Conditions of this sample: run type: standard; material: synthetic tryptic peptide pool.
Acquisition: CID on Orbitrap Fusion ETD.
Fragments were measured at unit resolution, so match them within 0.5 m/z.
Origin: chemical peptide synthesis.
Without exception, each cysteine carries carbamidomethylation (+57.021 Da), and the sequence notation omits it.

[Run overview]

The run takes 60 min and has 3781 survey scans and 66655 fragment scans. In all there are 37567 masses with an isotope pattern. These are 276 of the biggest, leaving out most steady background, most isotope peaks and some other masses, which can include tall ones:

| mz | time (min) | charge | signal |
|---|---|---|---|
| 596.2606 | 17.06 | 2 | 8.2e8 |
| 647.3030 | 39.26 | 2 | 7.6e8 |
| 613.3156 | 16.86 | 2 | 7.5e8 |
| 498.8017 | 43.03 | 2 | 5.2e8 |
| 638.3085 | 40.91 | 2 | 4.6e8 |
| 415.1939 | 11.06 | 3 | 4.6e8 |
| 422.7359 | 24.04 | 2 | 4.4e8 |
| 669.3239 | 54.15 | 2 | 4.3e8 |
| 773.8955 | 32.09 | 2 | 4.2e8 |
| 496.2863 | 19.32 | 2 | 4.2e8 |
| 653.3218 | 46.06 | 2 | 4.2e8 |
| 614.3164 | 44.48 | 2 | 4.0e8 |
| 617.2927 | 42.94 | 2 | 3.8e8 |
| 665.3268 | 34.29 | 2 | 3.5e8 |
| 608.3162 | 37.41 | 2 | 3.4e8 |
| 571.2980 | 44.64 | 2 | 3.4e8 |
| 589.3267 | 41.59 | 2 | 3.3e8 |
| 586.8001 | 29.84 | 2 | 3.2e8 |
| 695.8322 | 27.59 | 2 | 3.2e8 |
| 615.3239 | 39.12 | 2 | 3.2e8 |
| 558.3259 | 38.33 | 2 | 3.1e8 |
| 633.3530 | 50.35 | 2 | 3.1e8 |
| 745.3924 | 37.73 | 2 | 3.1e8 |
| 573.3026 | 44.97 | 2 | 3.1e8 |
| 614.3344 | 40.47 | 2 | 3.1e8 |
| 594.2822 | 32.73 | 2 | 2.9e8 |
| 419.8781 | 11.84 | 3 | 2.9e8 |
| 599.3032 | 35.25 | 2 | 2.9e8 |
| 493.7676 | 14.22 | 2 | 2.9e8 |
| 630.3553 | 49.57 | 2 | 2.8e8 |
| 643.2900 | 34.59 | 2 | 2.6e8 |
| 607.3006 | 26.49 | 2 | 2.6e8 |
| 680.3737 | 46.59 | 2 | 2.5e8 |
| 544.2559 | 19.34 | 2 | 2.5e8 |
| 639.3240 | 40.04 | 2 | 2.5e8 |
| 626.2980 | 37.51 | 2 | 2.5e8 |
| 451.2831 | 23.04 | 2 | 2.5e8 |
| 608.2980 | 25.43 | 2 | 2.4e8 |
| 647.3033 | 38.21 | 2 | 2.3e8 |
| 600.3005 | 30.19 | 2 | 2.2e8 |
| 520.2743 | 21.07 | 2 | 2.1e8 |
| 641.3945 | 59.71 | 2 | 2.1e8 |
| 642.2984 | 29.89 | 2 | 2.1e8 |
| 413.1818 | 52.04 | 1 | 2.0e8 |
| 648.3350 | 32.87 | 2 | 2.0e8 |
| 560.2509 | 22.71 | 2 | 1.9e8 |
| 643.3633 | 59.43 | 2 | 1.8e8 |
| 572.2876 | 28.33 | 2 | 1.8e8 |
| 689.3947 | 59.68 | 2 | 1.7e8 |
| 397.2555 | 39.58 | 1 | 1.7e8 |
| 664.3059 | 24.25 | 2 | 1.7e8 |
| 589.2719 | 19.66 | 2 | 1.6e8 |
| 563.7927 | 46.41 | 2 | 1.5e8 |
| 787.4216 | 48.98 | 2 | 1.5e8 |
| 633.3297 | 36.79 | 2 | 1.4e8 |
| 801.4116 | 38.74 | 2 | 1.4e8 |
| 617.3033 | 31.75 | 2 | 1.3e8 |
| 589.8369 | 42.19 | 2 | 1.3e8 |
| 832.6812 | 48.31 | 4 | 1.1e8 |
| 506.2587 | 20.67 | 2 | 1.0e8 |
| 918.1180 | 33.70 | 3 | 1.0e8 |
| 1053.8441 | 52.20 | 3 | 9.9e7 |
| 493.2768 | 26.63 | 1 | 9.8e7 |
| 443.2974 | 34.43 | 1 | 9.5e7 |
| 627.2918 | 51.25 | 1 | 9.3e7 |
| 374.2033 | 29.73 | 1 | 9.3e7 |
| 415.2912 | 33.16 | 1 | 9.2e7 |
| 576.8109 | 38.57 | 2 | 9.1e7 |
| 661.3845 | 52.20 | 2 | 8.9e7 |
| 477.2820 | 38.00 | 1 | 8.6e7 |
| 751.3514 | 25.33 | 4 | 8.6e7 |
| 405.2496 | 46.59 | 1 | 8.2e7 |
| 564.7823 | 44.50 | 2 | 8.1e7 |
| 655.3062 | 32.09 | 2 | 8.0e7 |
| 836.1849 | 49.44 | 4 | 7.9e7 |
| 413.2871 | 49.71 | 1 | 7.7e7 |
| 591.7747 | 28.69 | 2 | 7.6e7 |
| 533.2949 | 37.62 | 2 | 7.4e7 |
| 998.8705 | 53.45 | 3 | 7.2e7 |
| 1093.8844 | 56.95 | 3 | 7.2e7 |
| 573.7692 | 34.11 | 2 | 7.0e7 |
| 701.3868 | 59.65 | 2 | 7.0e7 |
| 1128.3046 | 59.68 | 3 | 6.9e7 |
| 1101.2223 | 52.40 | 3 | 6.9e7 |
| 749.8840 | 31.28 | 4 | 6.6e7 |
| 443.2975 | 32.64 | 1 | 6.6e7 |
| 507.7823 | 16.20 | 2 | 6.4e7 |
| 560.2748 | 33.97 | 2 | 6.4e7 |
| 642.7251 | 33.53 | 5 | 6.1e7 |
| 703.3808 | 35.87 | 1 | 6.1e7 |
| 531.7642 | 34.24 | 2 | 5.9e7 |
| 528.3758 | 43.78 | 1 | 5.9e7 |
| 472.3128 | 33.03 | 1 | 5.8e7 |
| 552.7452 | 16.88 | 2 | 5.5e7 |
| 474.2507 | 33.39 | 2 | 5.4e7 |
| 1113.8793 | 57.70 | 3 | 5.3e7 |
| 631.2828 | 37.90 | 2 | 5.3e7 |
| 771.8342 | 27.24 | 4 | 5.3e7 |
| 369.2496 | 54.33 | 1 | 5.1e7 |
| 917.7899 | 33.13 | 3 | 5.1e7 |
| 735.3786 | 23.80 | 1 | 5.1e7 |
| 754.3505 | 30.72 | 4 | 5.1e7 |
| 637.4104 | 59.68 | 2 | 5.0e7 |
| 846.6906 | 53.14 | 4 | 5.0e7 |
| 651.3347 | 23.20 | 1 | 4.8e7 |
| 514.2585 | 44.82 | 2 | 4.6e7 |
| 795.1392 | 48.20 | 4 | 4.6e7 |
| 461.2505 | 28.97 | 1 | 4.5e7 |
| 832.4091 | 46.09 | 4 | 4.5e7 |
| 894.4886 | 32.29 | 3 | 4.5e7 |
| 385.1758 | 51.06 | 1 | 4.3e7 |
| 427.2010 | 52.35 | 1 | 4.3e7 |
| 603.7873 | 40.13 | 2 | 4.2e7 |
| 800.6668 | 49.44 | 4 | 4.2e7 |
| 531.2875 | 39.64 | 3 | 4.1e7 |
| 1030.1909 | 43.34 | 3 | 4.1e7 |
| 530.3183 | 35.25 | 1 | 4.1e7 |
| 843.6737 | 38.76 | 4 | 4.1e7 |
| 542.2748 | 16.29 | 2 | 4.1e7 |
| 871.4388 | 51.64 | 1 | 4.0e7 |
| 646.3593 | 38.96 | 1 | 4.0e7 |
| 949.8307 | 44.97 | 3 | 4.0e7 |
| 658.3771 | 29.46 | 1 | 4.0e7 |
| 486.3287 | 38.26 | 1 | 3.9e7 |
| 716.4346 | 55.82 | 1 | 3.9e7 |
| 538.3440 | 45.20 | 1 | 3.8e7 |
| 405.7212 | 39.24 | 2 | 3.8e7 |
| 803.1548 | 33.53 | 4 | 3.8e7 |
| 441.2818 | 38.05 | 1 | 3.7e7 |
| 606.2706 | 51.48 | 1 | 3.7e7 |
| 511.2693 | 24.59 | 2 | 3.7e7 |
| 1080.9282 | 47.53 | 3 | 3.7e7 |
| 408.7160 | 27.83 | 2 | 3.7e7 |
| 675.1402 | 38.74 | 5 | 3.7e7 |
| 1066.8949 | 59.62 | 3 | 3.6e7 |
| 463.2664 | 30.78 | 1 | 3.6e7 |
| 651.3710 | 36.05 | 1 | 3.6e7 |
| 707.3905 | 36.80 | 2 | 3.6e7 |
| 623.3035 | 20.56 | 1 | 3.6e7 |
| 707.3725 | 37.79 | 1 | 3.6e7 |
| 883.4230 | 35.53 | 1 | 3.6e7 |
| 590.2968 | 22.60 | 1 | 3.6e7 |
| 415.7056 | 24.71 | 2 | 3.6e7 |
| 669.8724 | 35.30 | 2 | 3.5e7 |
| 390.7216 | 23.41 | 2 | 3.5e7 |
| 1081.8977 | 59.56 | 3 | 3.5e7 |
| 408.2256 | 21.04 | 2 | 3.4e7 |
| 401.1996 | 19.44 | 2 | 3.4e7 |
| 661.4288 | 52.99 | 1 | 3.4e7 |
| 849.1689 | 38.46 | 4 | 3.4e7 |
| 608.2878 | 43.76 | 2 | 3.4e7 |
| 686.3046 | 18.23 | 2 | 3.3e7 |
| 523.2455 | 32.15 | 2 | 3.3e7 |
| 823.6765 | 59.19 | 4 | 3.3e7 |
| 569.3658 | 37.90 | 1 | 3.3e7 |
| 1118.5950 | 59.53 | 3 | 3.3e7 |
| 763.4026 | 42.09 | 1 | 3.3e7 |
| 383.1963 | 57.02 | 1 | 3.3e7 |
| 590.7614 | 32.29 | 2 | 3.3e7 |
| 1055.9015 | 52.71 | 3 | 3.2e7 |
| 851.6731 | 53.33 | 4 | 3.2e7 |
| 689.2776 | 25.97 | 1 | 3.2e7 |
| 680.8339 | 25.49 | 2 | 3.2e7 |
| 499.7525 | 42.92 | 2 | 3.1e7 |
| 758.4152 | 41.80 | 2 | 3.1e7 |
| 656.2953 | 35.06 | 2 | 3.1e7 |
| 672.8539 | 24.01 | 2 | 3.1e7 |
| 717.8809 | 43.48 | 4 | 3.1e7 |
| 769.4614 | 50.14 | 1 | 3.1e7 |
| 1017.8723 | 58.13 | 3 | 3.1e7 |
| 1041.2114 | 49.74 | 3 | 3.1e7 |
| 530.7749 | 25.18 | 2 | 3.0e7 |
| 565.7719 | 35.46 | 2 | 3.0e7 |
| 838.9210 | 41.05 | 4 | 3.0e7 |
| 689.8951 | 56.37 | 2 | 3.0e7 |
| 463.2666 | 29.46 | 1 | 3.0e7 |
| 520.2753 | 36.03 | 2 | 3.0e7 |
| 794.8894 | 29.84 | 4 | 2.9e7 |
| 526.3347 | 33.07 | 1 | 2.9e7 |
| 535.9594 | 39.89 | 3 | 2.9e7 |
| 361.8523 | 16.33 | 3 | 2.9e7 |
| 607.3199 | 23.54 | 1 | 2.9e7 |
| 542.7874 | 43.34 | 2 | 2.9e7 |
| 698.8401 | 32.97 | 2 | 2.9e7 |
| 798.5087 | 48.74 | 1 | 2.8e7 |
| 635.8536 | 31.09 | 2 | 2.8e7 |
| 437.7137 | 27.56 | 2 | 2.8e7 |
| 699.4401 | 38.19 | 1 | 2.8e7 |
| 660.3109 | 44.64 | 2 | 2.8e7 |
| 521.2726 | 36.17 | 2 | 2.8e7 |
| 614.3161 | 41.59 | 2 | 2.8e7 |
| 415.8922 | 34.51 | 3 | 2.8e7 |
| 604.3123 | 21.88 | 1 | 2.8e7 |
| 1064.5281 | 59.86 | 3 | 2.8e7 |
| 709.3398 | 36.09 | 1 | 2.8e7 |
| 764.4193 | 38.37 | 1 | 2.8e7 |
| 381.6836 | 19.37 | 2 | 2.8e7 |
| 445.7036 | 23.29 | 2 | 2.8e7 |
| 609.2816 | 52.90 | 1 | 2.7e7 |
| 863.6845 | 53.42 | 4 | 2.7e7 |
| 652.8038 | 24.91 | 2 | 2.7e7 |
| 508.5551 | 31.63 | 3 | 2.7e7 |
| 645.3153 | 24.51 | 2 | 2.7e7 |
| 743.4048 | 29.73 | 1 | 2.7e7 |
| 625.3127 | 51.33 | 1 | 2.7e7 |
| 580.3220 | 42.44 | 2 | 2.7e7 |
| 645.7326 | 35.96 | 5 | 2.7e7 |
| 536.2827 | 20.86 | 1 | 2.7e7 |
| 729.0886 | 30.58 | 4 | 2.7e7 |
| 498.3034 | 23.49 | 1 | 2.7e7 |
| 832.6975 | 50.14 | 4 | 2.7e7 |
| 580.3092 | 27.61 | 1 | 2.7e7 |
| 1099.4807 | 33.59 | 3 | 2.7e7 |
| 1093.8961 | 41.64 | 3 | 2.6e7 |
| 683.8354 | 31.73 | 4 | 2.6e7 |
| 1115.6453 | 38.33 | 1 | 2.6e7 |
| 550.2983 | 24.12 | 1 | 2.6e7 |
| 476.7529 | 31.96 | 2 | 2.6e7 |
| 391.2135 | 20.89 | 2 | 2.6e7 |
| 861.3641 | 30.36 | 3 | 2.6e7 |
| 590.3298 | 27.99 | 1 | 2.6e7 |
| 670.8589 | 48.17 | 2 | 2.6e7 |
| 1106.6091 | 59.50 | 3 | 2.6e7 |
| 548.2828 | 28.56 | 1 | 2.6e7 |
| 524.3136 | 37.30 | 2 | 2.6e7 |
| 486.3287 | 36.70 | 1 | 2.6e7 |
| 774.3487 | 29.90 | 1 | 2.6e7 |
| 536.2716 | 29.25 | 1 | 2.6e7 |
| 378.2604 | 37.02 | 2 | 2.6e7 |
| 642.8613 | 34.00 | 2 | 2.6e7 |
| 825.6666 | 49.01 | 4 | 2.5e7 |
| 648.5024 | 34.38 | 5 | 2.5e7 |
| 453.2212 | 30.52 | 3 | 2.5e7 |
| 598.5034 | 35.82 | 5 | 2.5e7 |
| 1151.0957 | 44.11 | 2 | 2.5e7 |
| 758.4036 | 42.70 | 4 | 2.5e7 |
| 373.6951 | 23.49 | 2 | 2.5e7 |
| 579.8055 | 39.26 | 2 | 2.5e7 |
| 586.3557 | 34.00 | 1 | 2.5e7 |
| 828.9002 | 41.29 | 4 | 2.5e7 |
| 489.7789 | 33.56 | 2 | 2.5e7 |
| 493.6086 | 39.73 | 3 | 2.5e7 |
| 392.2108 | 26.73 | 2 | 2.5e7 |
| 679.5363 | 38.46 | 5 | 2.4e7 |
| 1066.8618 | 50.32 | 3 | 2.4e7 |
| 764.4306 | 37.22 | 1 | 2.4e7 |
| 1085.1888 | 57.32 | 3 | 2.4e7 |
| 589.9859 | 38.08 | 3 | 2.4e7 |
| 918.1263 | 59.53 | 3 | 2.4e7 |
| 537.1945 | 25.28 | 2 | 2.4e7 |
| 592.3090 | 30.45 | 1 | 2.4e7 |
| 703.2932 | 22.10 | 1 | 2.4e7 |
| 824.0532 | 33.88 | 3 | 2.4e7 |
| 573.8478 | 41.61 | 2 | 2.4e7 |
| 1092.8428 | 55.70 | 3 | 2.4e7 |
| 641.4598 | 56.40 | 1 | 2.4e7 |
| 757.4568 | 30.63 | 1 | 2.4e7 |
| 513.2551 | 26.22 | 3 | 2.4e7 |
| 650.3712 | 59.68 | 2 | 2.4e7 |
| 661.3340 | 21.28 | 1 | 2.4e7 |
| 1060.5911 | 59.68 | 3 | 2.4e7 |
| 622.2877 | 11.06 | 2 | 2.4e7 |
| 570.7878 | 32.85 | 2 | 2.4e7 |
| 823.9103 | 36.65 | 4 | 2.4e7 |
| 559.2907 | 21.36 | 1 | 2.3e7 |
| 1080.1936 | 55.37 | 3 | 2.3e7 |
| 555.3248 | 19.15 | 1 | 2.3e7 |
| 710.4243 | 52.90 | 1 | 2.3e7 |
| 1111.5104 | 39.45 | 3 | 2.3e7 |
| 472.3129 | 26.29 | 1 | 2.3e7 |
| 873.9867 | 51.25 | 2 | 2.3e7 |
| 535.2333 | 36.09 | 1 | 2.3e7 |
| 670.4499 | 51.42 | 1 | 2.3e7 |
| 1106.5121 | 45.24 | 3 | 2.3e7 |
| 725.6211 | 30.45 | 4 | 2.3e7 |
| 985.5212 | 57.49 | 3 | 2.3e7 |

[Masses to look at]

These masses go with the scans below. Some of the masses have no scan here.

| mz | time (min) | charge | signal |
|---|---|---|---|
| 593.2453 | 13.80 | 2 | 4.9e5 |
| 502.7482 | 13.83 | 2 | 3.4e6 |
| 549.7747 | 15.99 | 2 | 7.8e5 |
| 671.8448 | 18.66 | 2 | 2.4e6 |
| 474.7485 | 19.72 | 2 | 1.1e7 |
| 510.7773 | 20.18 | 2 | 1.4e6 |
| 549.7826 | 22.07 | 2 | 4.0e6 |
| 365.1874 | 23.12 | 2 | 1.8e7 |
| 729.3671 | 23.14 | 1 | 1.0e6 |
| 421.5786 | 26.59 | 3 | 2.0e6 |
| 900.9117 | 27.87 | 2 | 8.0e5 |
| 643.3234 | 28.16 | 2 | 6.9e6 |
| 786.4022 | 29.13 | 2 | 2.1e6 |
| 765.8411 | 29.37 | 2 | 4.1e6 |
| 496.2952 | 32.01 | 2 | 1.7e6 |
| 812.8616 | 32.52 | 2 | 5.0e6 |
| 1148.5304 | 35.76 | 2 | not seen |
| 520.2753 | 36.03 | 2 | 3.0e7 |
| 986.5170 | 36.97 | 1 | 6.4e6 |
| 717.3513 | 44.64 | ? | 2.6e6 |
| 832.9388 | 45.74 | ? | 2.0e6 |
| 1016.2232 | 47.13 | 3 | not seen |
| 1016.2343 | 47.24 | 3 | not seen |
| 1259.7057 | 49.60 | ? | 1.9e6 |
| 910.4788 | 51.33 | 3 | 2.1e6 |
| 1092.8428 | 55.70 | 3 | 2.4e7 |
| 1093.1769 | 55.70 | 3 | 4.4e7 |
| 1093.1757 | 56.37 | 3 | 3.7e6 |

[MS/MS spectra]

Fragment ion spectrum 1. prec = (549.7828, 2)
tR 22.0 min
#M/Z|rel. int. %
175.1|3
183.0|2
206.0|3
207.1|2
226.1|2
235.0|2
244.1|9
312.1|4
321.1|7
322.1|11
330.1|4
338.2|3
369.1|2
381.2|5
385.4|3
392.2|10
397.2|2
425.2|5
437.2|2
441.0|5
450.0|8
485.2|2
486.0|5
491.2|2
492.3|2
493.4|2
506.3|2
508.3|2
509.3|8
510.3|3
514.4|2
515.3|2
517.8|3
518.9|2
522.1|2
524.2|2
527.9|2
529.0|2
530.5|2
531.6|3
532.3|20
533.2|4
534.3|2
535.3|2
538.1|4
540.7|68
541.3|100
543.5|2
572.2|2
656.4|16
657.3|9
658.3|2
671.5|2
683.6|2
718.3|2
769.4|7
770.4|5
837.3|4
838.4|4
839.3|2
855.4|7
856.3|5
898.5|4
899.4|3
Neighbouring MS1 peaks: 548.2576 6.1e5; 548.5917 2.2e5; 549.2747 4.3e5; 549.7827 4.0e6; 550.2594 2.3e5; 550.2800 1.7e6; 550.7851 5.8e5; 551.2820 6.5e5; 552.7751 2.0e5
Peptide matches:
1) EAELFQHPK (confidence 99%)
Ions assigned: y2 = 244.1, b3-H2O = 312.1, b3 = 330.1, y3 = 381.2, b4-H2O = 425.2, y7++ = 450.0, y4-NH3 = 492.3, y4 = 509.3, y4 13C = 510.3, parent-H2O++ = 540.7, b5-H2O = 572.2, y5 = 656.4, y5 13C = 657.3, b6 = 718.3, y6 = 769.4, b7-H2O = 837.3, b7 = 855.4, b7 13C = 856.3, y7 = 898.5

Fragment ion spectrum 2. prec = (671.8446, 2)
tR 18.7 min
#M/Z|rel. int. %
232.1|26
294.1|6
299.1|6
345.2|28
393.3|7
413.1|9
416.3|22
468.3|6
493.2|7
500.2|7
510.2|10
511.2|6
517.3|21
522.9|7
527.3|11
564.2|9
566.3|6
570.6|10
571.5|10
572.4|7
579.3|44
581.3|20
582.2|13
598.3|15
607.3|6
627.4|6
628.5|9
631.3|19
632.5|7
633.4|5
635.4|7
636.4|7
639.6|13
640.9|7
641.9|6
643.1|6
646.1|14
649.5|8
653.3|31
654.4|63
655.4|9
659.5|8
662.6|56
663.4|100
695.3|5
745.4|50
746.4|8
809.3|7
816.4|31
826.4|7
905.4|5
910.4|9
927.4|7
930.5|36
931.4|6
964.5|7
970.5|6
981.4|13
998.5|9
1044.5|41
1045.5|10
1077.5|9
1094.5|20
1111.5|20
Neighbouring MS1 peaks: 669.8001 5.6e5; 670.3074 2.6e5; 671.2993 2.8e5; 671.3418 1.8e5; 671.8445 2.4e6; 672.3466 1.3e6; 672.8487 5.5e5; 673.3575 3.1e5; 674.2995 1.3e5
Peptide matches:
1) ANINNANNTALGR (confidence 99%)
Ions assigned: y2 = 232.1, b3 = 299.1, y3 = 345.2, b4 = 413.1, y4 = 416.3, y5-NH3 = 500.2, b5-NH3 = 510.2, y5 = 517.3, y10++ = 522.9, b5 = 527.3, y11++ = 579.3, b6-NH3 = 581.3, b6 = 598.3, y6 = 631.3, y6 13C = 632.5, parent-H2O++ = 662.6, b7-NH3 = 695.3, y7 = 745.4, y7 13C = 746.4, b8-NH3 = 809.3, y8 = 816.4, b8 = 826.4, b9-NH3 = 910.4, b9 = 927.4, y9 = 930.5, y9 13C = 931.4, a10 = 970.5, b10-NH3 = 981.4, b10 = 998.5, y10 = 1044.5, y10 13C = 1045.5, b11-NH3 = 1094.5, b11 = 1111.5

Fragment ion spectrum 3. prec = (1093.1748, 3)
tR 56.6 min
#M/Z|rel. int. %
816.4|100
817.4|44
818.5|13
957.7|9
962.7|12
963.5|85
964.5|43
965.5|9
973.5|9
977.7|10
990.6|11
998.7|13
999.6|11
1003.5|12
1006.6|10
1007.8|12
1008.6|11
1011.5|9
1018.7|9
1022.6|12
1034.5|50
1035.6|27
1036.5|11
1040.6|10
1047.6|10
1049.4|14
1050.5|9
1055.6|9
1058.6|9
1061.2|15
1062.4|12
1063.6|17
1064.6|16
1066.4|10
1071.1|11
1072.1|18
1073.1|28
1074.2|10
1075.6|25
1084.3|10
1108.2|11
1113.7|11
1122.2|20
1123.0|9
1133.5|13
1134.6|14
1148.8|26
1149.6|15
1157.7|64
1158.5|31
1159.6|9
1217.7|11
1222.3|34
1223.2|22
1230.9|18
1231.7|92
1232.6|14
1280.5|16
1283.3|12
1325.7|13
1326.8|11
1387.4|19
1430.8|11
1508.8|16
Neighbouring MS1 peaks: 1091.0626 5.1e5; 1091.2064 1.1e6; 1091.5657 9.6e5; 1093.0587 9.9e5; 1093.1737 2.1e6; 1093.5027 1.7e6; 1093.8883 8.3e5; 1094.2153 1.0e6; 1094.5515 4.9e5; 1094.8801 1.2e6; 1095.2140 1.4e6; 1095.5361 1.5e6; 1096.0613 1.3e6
Peptide matches:
1) AQ(+0.98)TFSGHEDALDDFGIYEFVAFPDVSGVSR (confidence 20%)
2) AQTFSGHEDALDDFGIYEFVAFPDVSGVSR via the M+1 peak (confidence 15%)
Ions assigned, assuming the first: y8 = 816.4, y8 13C = 817.4, y9 = 963.5, y9 13C = 964.5, y10 = 1034.5, y10 13C = 1035.6, b19++ = 1073.1, y11 = 1133.5, b21++ = 1157.7, b22++ = 1231.7, y12 or b23++ = 1280.5, b25++ = 1387.4, b26++ = 1430.8, b28++ = 1508.8

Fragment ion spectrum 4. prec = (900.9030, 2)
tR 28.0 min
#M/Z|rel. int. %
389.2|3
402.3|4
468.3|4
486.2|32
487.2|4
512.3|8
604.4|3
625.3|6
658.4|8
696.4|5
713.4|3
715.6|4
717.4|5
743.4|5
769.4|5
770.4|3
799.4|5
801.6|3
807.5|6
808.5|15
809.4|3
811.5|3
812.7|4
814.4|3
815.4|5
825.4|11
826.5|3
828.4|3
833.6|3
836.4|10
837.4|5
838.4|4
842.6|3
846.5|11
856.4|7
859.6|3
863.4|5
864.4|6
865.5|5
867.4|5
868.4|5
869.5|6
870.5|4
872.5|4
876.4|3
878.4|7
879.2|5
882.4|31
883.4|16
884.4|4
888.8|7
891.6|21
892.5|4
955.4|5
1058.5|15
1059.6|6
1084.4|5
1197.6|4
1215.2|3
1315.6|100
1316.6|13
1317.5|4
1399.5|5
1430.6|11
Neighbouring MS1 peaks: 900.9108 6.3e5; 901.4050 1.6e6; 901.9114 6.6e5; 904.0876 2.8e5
Peptide matches:
1) PSSVDPCPDEISDVQR (confidence 99%)
Ions assigned: y3 = 402.3, b5-H2O = 468.3, b5 = 486.2, b5 13C = 487.2, y5 = 604.4, y11++ = 658.4, y6 = 717.4, b7 = 743.4, y7-H2O = 828.4, y7 = 846.5, parent-H2O++ = 891.6, b9 = 955.4, y9 = 1058.5, y9 13C = 1059.6, b10 = 1084.4, b11 = 1197.6, y11 = 1315.6, y11 13C = 1316.6, b13 = 1399.5, y12 = 1430.6

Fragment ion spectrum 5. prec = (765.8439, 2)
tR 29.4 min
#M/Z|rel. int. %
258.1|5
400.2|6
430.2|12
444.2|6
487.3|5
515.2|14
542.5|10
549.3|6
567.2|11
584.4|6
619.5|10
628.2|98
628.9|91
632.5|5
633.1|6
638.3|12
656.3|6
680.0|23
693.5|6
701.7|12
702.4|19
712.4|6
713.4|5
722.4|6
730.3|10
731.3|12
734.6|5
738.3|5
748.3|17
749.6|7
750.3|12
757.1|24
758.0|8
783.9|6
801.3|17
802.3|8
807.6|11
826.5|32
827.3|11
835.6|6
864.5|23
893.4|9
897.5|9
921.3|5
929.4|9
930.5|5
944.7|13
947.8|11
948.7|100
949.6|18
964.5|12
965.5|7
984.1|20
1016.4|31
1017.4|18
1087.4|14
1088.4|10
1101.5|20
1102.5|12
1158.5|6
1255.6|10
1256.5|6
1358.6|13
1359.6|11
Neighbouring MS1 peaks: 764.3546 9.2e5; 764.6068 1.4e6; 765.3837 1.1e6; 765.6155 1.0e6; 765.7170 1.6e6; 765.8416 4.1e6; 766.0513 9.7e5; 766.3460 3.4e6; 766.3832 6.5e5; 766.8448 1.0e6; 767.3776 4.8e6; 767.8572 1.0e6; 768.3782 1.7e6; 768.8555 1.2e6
Peptide matches:
1) AGFPAASQYAHPCPG (confidence 99%)
Ions assigned: b3-H2O = 258.1, y4 = 430.2, b5 = 444.2, a6 = 487.3, b6 = 515.2, y5-H2O = 549.3, y5 = 567.2, b7-H2O = 584.4, y12++ = 628.2, y6 = 638.3, b13++ = 680.0, y13++ = 701.7, b8-H2O = 712.4, b8 = 730.3, parent-H2O++ = 757.1, y7 = 801.3, y7 13C = 802.3, b9 = 893.4, y8 = 929.4, y8 13C = 930.5, b10 = 964.5, b10 13C = 965.5, y9 = 1016.4, y9 13C = 1017.4, y10 = 1087.4, y10 13C = 1088.4, b11 = 1101.5, b11 13C = 1102.5, y11 = 1158.5, y12 = 1255.6, y12 13C = 1256.5, b13 = 1358.6, b13 13C = 1359.6

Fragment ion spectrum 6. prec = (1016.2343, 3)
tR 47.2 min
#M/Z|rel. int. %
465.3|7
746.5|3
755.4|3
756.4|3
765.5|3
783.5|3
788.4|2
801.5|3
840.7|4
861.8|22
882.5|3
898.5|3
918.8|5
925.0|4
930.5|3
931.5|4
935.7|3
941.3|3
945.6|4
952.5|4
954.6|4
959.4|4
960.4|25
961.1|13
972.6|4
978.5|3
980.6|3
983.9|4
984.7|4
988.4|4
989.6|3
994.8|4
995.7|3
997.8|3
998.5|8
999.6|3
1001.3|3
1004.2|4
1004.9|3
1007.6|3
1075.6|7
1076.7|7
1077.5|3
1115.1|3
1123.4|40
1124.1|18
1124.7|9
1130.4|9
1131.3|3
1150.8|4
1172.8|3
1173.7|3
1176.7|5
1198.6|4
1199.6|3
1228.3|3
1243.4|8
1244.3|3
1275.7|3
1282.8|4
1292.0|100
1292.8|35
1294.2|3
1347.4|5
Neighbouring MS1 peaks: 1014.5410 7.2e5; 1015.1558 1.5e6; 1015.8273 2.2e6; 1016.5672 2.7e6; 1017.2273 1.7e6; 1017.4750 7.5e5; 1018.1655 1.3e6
Peptide matches:
1) PAPAQPPEPEALPTIYVVTPTYARLVQK (confidence 90%)
Ions assigned: b5 = 465.3, b8 = 788.4, y23+++ = 861.8, y16++ = 925.0, y26+++ = 960.4, y8 = 978.5, y9 = 1075.6, y20++ = 1130.4, y10 = 1176.7, b12 = 1198.6, b12 13C = 1199.6, y22++ = 1243.4, y11 = 1275.7, y23++ = 1292.0

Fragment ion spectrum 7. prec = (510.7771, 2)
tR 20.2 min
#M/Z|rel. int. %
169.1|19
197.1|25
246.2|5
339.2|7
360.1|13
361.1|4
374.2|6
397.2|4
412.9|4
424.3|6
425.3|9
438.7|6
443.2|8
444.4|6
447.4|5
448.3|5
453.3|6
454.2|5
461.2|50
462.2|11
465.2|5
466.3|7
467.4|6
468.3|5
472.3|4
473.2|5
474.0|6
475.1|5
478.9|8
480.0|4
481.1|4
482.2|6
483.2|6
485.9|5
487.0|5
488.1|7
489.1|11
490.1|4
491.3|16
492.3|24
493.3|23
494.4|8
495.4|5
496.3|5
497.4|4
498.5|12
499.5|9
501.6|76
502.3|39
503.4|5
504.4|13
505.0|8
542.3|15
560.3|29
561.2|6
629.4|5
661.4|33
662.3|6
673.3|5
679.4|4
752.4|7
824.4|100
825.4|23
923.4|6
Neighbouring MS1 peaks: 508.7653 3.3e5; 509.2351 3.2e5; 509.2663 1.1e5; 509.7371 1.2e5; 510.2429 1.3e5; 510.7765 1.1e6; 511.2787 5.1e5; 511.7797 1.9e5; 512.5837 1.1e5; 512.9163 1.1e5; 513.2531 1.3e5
Peptide matches:
1) PVYTVSQAR (confidence 99%)
Ions assigned: a2 = 169.1, b2 = 197.1, y2 = 246.2, b3 = 360.1, b3 13C = 361.1, y3 = 374.2, y4 = 461.2, y4 13C = 462.2, parent-H2O++ = 501.6, b5-H2O or y5-H2O = 542.3, y5 or b5 = 560.3, b6-H2O = 629.4, y6 = 661.4, y6 13C = 662.3, y7 = 824.4, y7 13C = 825.4, y8 = 923.4

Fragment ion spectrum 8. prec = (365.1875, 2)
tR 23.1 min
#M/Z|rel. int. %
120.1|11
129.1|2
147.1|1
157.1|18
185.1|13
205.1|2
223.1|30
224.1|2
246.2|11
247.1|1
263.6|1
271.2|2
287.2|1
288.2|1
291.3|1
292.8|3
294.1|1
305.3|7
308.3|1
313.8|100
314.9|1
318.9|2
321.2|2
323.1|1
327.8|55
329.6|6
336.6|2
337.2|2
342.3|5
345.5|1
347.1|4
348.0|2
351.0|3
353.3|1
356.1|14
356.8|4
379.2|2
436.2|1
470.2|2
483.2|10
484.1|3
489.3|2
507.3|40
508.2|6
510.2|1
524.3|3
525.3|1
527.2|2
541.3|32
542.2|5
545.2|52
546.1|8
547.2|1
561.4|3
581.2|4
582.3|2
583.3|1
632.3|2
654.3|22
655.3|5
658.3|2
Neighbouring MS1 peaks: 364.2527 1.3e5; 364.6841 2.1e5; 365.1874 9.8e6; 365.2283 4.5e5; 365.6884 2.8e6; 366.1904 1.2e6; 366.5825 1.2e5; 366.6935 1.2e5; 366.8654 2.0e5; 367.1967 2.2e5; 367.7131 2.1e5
Peptide matches:
1) ALGHGAFG (confidence 99%)
Ions assigned: immonium F = 120.1, a2 = 157.1, b2 = 185.1, y2 = 223.1, b7++ = 327.8, y7++ = 329.6, parent-H2O++ = 356.1, b4 = 379.2, y5-H2O = 470.2, b6-H2O = 489.3, b6 = 507.3, b6 13C = 508.2, y6 = 545.2, y6 13C = 546.1, b7 = 654.3, b7 13C = 655.3, y7 = 658.3

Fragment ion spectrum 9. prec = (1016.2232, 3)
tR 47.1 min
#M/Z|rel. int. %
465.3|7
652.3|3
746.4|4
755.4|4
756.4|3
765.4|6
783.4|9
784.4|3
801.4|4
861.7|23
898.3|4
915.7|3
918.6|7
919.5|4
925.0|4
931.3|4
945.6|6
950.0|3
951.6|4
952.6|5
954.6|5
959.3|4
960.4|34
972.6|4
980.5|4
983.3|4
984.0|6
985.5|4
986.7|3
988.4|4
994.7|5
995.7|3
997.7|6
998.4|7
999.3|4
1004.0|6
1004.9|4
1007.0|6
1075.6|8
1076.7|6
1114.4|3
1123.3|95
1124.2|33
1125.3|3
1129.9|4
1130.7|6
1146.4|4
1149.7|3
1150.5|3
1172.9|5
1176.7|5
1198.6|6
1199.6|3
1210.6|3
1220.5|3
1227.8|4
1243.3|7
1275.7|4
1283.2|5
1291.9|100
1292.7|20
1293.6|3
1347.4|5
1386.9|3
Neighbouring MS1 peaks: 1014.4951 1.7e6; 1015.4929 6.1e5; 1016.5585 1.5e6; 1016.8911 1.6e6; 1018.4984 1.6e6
The same precursor as scan 6 and at about the same time. Recurring here: that scan's y9, y10, y11, y16++, y22++, y23++, y23+++ and y26+++.
Peptide matches:
1) PAPAQPPEPEALPTIYVVTPTYARLVQK (confidence 90%)
Ions assigned: b5 = 465.3, y23+++ = 861.7, y16++ = 925.0, y26+++ = 960.4, y9 = 1075.6, y9 13C = 1076.7, y10 = 1176.7, b12 = 1198.6, b12 13C = 1199.6, y22++ = 1243.3, y11 = 1275.7, y23++ = 1291.9, b26++ = 1386.9

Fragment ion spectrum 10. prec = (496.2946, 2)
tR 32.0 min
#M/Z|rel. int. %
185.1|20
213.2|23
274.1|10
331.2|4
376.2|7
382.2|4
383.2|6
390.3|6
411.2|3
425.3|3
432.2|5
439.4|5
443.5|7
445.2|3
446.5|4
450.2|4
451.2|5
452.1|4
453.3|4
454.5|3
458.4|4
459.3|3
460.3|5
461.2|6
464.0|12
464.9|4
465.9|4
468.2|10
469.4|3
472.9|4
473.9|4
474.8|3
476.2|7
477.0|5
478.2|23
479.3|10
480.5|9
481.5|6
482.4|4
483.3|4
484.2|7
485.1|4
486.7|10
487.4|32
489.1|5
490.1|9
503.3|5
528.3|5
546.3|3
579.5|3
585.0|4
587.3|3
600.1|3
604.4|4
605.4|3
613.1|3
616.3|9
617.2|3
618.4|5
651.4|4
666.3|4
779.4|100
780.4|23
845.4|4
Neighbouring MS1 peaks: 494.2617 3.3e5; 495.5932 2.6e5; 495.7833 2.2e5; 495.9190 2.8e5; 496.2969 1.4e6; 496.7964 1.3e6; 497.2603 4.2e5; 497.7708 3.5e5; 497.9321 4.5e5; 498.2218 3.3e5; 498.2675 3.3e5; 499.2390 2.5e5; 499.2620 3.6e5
Peptide matches:
1) VIYLEVQK (confidence 99%)
Ions assigned: a2 = 185.1, b2 = 213.2, b3 = 376.2, parent-H2O++ = 487.4, y4 = 503.3, y5 = 616.3, y5 13C = 617.2, b5 = 618.4, y6 = 779.4, y6 13C = 780.4, b7 = 845.4

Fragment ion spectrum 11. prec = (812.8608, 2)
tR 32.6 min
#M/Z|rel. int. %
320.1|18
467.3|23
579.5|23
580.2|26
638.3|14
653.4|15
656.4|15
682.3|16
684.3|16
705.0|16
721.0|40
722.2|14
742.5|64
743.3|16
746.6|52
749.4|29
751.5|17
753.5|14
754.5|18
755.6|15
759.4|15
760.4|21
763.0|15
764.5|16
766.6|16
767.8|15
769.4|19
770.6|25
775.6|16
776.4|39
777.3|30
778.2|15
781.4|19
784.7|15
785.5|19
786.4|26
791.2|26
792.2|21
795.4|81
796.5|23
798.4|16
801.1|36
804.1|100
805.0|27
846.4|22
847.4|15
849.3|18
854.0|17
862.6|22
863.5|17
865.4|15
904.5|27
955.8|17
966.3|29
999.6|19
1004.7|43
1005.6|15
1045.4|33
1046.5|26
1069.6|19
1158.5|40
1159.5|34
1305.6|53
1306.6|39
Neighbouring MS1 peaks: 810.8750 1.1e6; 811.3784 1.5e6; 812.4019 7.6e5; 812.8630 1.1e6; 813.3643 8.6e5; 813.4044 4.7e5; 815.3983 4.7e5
Peptide matches:
1) SEECSQKPVLFGED (confidence 99%)
Ions assigned: y3 = 320.1, y4 = 467.3, y5 = 580.2, y12++ = 705.0, b13++ = 746.6, y13++ = 769.4, y7 = 776.4, parent-H2O++ = 804.1, b7 = 849.3, y8 = 904.5, b9 = 1045.4, b9 13C = 1046.5, b10 = 1158.5, b10 13C = 1159.5, b11 = 1305.6, b11 13C = 1306.6

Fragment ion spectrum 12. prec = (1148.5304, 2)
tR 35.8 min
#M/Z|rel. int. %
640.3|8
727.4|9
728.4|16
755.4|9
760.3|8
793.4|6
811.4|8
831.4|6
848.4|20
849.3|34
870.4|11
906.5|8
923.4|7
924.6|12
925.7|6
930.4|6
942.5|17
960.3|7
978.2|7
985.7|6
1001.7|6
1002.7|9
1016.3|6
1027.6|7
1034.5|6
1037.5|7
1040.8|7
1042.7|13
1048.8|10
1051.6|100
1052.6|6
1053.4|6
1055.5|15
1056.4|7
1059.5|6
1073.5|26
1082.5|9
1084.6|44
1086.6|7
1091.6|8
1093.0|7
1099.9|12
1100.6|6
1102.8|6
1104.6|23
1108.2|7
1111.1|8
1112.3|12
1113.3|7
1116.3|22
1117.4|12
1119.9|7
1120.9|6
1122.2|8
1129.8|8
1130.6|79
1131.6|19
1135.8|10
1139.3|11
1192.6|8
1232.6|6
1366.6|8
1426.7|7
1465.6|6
Peptide matches:
1) PPPPGTQGVVYFADDDNTYSR (confidence 99%)
Ions assigned: y5 = 640.3, y6 = 755.4, y14++ = 811.4, b9 = 831.4, y7 = 870.4, b10 = 930.4, y19-H2O++ = 1042.7, y19++ = 1051.6, y20++ = 1099.9, y11 = 1366.6, b14 = 1426.7, y12 = 1465.6

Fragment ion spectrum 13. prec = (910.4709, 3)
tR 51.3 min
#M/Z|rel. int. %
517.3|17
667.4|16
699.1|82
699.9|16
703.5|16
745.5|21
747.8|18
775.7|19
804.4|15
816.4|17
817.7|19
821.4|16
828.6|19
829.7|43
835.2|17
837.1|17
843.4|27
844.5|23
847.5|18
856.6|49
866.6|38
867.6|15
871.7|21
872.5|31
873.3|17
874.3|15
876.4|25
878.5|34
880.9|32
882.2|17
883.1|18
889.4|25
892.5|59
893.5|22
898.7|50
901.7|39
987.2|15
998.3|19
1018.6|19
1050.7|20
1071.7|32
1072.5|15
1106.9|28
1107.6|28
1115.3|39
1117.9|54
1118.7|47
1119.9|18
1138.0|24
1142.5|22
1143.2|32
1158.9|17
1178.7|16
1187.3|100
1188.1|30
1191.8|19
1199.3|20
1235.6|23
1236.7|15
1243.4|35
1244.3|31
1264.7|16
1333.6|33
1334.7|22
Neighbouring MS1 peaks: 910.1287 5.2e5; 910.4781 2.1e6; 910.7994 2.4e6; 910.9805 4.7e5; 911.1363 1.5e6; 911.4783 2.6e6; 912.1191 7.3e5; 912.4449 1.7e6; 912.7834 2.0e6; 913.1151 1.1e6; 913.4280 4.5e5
Peptide matches:
1) DQLGSSFYSHLPELHIFQIKGEIA (confidence 99%)
Ions assigned: y5 = 517.3, y13++ = 747.8, y14++ = 804.4, y22+++ = 829.7, b15++ = 856.6, b23+++ = 880.9, y17++ = 998.3, y9 = 1018.6, b18++ = 1050.7, y18++ = 1071.7, y19++ = 1115.3, y20++ = 1158.9, y21++ = 1187.3, b11 = 1235.6, b11 13C = 1236.7, y22++ = 1243.4

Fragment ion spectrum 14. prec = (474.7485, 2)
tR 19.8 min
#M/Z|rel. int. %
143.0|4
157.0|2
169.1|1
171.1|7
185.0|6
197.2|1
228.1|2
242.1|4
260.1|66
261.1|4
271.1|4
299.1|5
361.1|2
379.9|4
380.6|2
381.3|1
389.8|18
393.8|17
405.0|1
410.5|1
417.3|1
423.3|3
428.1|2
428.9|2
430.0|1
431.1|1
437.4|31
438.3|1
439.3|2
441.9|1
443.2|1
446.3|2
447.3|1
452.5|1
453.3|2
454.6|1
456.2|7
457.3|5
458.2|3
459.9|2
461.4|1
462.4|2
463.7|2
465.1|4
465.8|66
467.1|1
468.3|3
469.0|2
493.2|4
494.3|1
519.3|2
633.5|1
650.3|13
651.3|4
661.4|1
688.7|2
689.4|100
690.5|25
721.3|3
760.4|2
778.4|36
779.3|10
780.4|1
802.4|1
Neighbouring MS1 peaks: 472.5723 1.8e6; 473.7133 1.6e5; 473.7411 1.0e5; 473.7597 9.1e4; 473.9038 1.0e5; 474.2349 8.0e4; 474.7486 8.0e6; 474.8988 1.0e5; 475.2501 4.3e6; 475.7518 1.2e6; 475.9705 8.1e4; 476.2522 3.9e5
Peptide matches:
1) GLGAGHPVPSG (confidence 99%)
Ions assigned: a2 = 143.0, b2 = 171.1, b3 = 228.1, y3-H2O = 242.1, y3 = 260.1, a4 = 271.1, b4 = 299.1, y9++ = 389.8, b9++ = 393.8, b10++ or y10-H2O++ = 437.4, y5 = 456.2, parent-H2O++ = 465.8, b6 = 493.2, b6 13C = 494.3, y7 = 650.3, y7 13C = 651.3, b8 = 689.4, b8 13C = 690.5, y8 = 721.3, y9-H2O = 760.4, y9 = 778.4, y9 13C = 779.3

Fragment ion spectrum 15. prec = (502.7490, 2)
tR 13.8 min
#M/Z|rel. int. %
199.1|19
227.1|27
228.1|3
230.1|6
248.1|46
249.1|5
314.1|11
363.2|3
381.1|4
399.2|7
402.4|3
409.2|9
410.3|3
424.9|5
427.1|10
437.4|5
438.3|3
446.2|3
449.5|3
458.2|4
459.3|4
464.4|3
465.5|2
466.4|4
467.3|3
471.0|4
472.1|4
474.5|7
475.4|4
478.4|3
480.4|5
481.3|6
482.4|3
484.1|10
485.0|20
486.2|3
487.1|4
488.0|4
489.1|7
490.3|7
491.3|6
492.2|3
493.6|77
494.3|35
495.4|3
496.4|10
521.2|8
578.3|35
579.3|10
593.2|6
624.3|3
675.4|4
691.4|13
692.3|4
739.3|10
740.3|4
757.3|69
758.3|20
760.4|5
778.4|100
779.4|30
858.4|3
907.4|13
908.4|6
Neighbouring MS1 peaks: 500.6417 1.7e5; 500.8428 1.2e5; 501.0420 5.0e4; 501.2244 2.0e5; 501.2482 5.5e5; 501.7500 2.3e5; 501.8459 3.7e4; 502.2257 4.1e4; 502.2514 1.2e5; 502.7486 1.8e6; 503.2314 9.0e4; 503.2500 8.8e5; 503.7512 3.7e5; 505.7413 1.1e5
Peptide matches:
1) PESLGGTDTK (confidence 99%)
Ions assigned: a2 = 199.1, b2 = 227.1, y2-H2O = 230.1, y2 = 248.1, b3 = 314.1, y3 = 363.2, a4 = 399.2, b4-H2O = 409.2, b4-H2O 13C = 410.3, b4 = 427.1, y4-H2O = 446.2, y4 = 464.4, b5 = 484.1, parent-H2O++ = 493.6, y5 = 521.2, y6 = 578.3, y6 13C = 579.3, b7-H2O = 624.3, y7 = 691.4, y7 13C = 692.3, b8-H2O = 739.3, b8-H2O 13C = 740.3, b8 = 757.3, b8 13C = 758.3, y8-H2O = 760.4, y8 = 778.4, y8 13C = 779.4, b9 = 858.4, y9 = 907.4, y9 13C = 908.4

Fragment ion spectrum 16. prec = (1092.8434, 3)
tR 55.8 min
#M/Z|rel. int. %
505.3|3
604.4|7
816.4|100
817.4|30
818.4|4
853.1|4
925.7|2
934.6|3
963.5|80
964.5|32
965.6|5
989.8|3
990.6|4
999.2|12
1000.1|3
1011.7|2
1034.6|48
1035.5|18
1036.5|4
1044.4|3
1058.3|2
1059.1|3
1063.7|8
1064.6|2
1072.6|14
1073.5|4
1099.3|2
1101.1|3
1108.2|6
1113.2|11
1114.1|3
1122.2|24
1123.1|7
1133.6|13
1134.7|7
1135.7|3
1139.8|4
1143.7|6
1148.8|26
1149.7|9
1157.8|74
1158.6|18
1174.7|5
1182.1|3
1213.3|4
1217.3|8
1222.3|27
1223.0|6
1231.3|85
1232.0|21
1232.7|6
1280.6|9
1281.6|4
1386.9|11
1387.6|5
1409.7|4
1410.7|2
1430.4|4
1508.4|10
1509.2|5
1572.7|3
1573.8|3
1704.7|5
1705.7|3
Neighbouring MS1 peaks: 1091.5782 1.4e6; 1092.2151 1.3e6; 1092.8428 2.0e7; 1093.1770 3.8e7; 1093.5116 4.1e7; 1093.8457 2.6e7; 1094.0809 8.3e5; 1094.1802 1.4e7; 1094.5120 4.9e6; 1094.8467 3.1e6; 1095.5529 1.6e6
Peptide matches:
1) AQTFSGHEDALDDFGIYEFVAFPDVSGVSR (confidence 90%)
Ions assigned: y5 = 505.3, y6 = 604.4, y8 = 816.4, y8 13C = 817.4, b16++ = 853.1, b17++ = 934.6, y9 = 963.5, y9 13C = 964.5, b18++ = 999.2, y10 = 1034.6, y10 13C = 1035.5, b10 = 1044.4, b19++ = 1072.6, y20-H2O++ = 1108.2, b20-H2O++ = 1113.2, b20++ = 1122.2, y11 = 1133.6, y11 13C = 1134.7, b21-H2O++ = 1148.8, b21++ = 1157.8, b22-H2O++ = 1222.3, b22++ = 1231.3, y12 = 1280.6, y12 13C = 1281.6, b25++ = 1386.9, b13 = 1387.6, y13 = 1409.7, y13 13C = 1410.7, b26++ = 1430.4, b28++ = 1508.4, y14 = 1572.7, b16 = 1704.7, b16 13C = 1705.7

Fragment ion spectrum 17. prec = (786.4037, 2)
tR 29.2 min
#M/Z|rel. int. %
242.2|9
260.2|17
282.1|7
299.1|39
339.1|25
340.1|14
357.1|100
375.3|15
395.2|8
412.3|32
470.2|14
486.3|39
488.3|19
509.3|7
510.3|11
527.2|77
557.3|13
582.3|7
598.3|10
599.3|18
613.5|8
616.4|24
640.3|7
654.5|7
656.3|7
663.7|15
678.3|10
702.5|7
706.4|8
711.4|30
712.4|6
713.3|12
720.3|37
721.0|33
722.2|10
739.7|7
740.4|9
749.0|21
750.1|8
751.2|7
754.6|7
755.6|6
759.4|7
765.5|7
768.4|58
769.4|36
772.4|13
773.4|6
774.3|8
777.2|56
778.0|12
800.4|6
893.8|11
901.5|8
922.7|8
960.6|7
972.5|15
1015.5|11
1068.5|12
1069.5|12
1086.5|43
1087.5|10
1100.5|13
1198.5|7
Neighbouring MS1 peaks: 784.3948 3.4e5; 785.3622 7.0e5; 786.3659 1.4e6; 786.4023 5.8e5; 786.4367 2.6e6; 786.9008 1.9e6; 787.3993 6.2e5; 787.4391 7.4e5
Peptide matches:
1) TGEALQAESQAPKEL (confidence 90%)
Ions assigned: a3 = 260.2, y4 = 486.3, y5 = 557.3, b6-H2O = 582.3, y11-H2O++ = 598.3, b14++ = 721.0, y7 = 772.4, y7 13C = 773.4, parent-H2O++ = 777.2, b8 = 800.4, y8 = 901.5, y9 = 972.5, b10 = 1015.5, b11-H2O = 1068.5, b11-NH3 = 1069.5, b11 = 1086.5, b11 13C = 1087.5, y10 = 1100.5

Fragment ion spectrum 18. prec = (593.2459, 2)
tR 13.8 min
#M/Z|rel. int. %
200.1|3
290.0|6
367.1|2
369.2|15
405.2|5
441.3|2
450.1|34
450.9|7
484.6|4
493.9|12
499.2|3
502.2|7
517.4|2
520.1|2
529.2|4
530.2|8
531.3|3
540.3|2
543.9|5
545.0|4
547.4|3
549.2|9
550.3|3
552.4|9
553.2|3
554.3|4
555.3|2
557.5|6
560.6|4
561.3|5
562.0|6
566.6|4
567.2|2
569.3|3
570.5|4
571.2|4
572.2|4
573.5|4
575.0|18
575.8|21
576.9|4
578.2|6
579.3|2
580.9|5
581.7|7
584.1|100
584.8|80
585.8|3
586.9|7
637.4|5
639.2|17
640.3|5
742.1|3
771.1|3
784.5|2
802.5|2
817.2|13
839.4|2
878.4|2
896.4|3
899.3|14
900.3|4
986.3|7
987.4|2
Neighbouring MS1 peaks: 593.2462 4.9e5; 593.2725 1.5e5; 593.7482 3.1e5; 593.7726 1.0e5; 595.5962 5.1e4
Peptide matches:
1) QASPYSM(+15.99)DDR (confidence 99%)
Ions assigned: b2 = 200.1, y2 = 290.0, b4-NH3 = 367.1, y3 = 405.2, y7++ = 450.1, y8++ = 493.9, b5-NH3 = 530.2, b5-NH3 13C = 531.3, parent-H2O++ = 584.1, y5 = 639.2, y5 13C = 640.3, b8-H2O = 878.4, b8 = 896.4, y7 = 899.3, y7 13C = 900.3, y8 = 986.3, y8 13C = 987.4

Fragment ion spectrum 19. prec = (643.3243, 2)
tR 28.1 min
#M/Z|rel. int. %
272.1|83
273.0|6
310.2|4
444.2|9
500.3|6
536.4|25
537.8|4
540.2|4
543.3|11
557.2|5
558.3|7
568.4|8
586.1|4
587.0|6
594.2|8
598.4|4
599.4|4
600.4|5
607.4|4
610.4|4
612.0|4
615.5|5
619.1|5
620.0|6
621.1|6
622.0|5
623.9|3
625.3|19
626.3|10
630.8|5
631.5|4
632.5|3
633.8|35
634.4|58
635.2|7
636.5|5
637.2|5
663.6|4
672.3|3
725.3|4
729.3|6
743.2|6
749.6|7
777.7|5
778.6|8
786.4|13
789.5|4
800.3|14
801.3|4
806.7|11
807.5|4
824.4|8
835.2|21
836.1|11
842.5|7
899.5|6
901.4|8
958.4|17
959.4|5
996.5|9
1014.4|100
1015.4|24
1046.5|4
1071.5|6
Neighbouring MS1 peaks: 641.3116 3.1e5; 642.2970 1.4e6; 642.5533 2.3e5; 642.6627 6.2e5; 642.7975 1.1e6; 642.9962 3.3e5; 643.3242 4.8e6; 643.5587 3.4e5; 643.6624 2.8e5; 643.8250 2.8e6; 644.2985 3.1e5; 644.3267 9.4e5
Peptide matches:
1) LTIGDGGEVGDPR (confidence 99%)
Ions assigned: y2 = 272.1, b3-H2O = 310.2, y4 = 444.2, b5 = 500.3, y11++ = 536.4, y5 = 543.3, b6 = 557.2, parent-H2O++ = 634.4, y6 = 672.3, b8-H2O = 725.3, y7 = 729.3, y8 = 786.4, b9-H2O = 824.4, b9 = 842.5, b10 = 899.5, y9 = 901.4, y10 = 958.4, y10 13C = 959.4, b11-H2O = 996.5, b11 = 1014.4, b11 13C = 1015.4, y11 = 1071.5

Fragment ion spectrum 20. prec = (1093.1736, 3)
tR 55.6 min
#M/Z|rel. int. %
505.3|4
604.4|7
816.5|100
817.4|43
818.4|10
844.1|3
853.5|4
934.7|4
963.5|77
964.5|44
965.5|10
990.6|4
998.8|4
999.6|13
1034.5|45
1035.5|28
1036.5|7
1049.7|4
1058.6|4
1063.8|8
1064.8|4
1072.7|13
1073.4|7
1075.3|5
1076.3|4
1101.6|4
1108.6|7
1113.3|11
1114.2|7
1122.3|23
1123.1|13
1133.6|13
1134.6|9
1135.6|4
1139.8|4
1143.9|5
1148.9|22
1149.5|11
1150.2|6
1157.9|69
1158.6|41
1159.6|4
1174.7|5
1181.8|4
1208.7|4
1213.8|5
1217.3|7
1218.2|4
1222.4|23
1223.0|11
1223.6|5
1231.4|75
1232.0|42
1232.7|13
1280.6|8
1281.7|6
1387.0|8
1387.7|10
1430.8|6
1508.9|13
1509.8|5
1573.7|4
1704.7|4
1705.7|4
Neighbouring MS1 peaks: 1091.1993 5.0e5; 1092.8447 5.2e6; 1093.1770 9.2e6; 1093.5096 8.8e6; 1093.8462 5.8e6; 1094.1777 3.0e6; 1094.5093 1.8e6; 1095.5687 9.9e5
Peptide matches:
1) AQ(+0.98)TFSGHEDALDDFGIYEFVAFPDVSGVSR (confidence 35%)
Ions assigned: y5 = 505.3, y6 = 604.4, y8 = 816.5, y8 13C = 817.4, b16++ = 853.5, y9 = 963.5, y9 13C = 964.5, b18++ = 999.6, y10 = 1034.5, y10 13C = 1035.5, b20++ = 1122.3, y11 = 1133.6, y11 13C = 1134.6, b21++ = 1157.9, b22++ = 1231.4, y12 = 1280.6, y12 13C = 1281.7, b25++ = 1387.0, b26++ = 1430.8, b28++ = 1508.9

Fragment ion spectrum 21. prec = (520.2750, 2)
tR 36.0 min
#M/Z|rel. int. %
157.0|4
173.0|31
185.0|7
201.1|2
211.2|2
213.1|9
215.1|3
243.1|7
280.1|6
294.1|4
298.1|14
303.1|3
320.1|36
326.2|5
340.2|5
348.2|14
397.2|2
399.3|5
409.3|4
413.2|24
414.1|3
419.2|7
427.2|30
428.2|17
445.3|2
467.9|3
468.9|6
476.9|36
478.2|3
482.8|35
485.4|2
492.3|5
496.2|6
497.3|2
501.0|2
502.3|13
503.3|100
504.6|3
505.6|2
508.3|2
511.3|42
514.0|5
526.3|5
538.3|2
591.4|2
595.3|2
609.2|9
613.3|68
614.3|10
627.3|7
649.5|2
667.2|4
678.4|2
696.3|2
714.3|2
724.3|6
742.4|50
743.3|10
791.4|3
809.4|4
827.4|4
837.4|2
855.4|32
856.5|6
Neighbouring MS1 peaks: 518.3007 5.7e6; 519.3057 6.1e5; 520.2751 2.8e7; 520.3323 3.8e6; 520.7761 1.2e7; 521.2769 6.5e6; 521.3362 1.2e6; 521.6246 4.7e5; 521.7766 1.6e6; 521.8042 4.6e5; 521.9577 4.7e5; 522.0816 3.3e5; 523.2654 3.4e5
Peptide matches:
1) SPLESLSLHG (confidence 99%)
Ions assigned: a2 = 157.0, b2 = 185.0, y2 = 213.1, b3-H2O = 280.1, b3 = 298.1, y3 = 326.2, a4 = 399.3, y4 = 413.2, y4 13C = 414.1, b4 = 427.2, y9++ = 476.9, b9++ = 482.8, b5-H2O = 496.2, b5-H2O 13C = 497.3, y5-H2O = 508.3, parent-H2O++ = 511.3, y5 = 526.3, y6-H2O = 595.3, b6-H2O = 609.2, y6 = 613.3, y6 13C = 614.3, b6 = 627.3, b7-H2O = 696.3, b7 = 714.3, y7-H2O = 724.3, y7 = 742.4, y7 13C = 743.3, b8-H2O = 809.4, b8 = 827.4, y8-H2O = 837.4, y8 = 855.4, y8 13C = 856.5

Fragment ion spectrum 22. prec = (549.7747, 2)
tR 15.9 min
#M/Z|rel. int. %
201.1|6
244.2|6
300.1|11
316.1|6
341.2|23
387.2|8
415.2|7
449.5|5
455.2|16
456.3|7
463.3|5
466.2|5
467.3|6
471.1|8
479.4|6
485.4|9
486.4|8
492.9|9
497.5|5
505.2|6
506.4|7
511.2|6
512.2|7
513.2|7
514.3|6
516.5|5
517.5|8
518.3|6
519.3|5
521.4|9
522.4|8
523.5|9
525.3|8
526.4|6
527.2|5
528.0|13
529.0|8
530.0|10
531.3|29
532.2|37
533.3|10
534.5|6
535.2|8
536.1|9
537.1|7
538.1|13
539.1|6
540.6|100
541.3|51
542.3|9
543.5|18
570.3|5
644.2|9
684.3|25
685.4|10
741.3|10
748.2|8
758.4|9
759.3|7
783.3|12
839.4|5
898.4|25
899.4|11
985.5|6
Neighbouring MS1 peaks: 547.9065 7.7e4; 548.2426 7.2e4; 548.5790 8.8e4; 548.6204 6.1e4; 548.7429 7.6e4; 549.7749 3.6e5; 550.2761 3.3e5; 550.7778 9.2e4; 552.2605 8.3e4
Peptide matches:
1) LSDVNDNPPK (confidence 99%)
Ions assigned: b2 = 201.1, y2 = 244.2, b3 = 316.1, y3 = 341.2, a4 = 387.2, b4 = 415.2, y4 = 455.2, y4 13C = 456.3, b5-H2O = 511.2, b5-NH3 = 512.2, parent-H2O++ = 540.6, y5 = 570.3, b6 = 644.2, y6 = 684.3, y6 13C = 685.4, b7-NH3 = 741.3, b7 = 758.4, y7 = 783.3, y8 = 898.4, y8 13C = 899.4, y9 = 985.5

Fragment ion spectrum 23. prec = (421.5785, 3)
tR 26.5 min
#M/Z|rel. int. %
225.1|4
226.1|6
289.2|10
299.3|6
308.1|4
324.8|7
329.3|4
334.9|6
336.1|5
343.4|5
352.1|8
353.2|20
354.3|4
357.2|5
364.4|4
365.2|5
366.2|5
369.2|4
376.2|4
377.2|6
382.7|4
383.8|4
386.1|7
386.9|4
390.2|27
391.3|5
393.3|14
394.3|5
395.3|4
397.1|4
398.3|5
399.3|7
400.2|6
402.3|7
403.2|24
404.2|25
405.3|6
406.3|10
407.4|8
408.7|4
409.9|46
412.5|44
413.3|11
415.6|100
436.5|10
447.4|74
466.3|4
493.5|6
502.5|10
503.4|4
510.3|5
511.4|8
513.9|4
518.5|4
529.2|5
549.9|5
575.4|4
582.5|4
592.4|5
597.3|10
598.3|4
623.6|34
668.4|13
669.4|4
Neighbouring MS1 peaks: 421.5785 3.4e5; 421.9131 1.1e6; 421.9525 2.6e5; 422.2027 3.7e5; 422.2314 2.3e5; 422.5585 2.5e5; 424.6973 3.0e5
Peptide matches:
1) QLQPQASLHLK (confidence 99%)
Ions assigned: b5-H2O++ = 289.2, b3-H2O = 352.1, b3-NH3 = 353.2, b3-NH3 13C = 354.3, parent-H2O+++ = 415.6, y8++ = 447.4, b9++ or y9-H2O++ = 502.5, y4 = 510.3, y5 = 597.3, y5 13C = 598.3, y6 = 668.4, y6 13C = 669.4

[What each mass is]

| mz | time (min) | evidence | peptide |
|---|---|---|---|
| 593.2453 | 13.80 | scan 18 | QASPYSM(+15.99)DDR |
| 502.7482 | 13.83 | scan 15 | PESLGGTDTK |
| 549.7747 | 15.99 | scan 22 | LSDVNDNPPK |
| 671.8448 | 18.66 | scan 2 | ANINNANNTALGR |
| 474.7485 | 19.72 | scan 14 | GLGAGHPVPSG |
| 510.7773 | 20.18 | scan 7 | PVYTVSQAR |
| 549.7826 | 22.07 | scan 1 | EAELFQHPK |
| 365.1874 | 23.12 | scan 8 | ALGHGAFG |
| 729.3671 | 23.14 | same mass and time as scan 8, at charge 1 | ALGHGAFG |
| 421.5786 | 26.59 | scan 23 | QLQPQASLHLK |
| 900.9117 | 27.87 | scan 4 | PSSVDPCPDEISDVQR |
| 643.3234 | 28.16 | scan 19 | LTIGDGGEVGDPR |
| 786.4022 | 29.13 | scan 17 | TGEALQAESQAPKEL |
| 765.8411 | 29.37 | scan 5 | AGFPAASQYAHPCPG |
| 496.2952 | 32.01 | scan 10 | VIYLEVQK |
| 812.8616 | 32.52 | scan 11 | SEECSQKPVLFGED |
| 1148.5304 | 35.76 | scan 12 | PPPPGTQGVVYFADDDNTYSR |
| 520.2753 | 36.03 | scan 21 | SPLESLSLHG |
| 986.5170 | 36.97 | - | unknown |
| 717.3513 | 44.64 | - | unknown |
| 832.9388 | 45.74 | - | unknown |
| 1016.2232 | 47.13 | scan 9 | PAPAQPPEPEALPTIYVVTPTYARLVQK |
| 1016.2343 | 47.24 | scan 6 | PAPAQPPEPEALPTIYVVTPTYARLVQK |
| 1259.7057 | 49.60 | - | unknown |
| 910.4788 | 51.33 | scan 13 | DQLGSSFYSHLPELHIFQIKGEIA |
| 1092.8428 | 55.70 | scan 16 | AQTFSGHEDALDDFGIYEFVAFPDVSGVSR |
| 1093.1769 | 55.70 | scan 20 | AQ(+0.98)TFSGHEDALDDFGIYEFVAFPDVSGVSR (only a guess) |
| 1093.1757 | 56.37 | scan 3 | AQ(+0.98)TFSGHEDALDDFGIYEFVAFPDVSGVSR (only a guess) |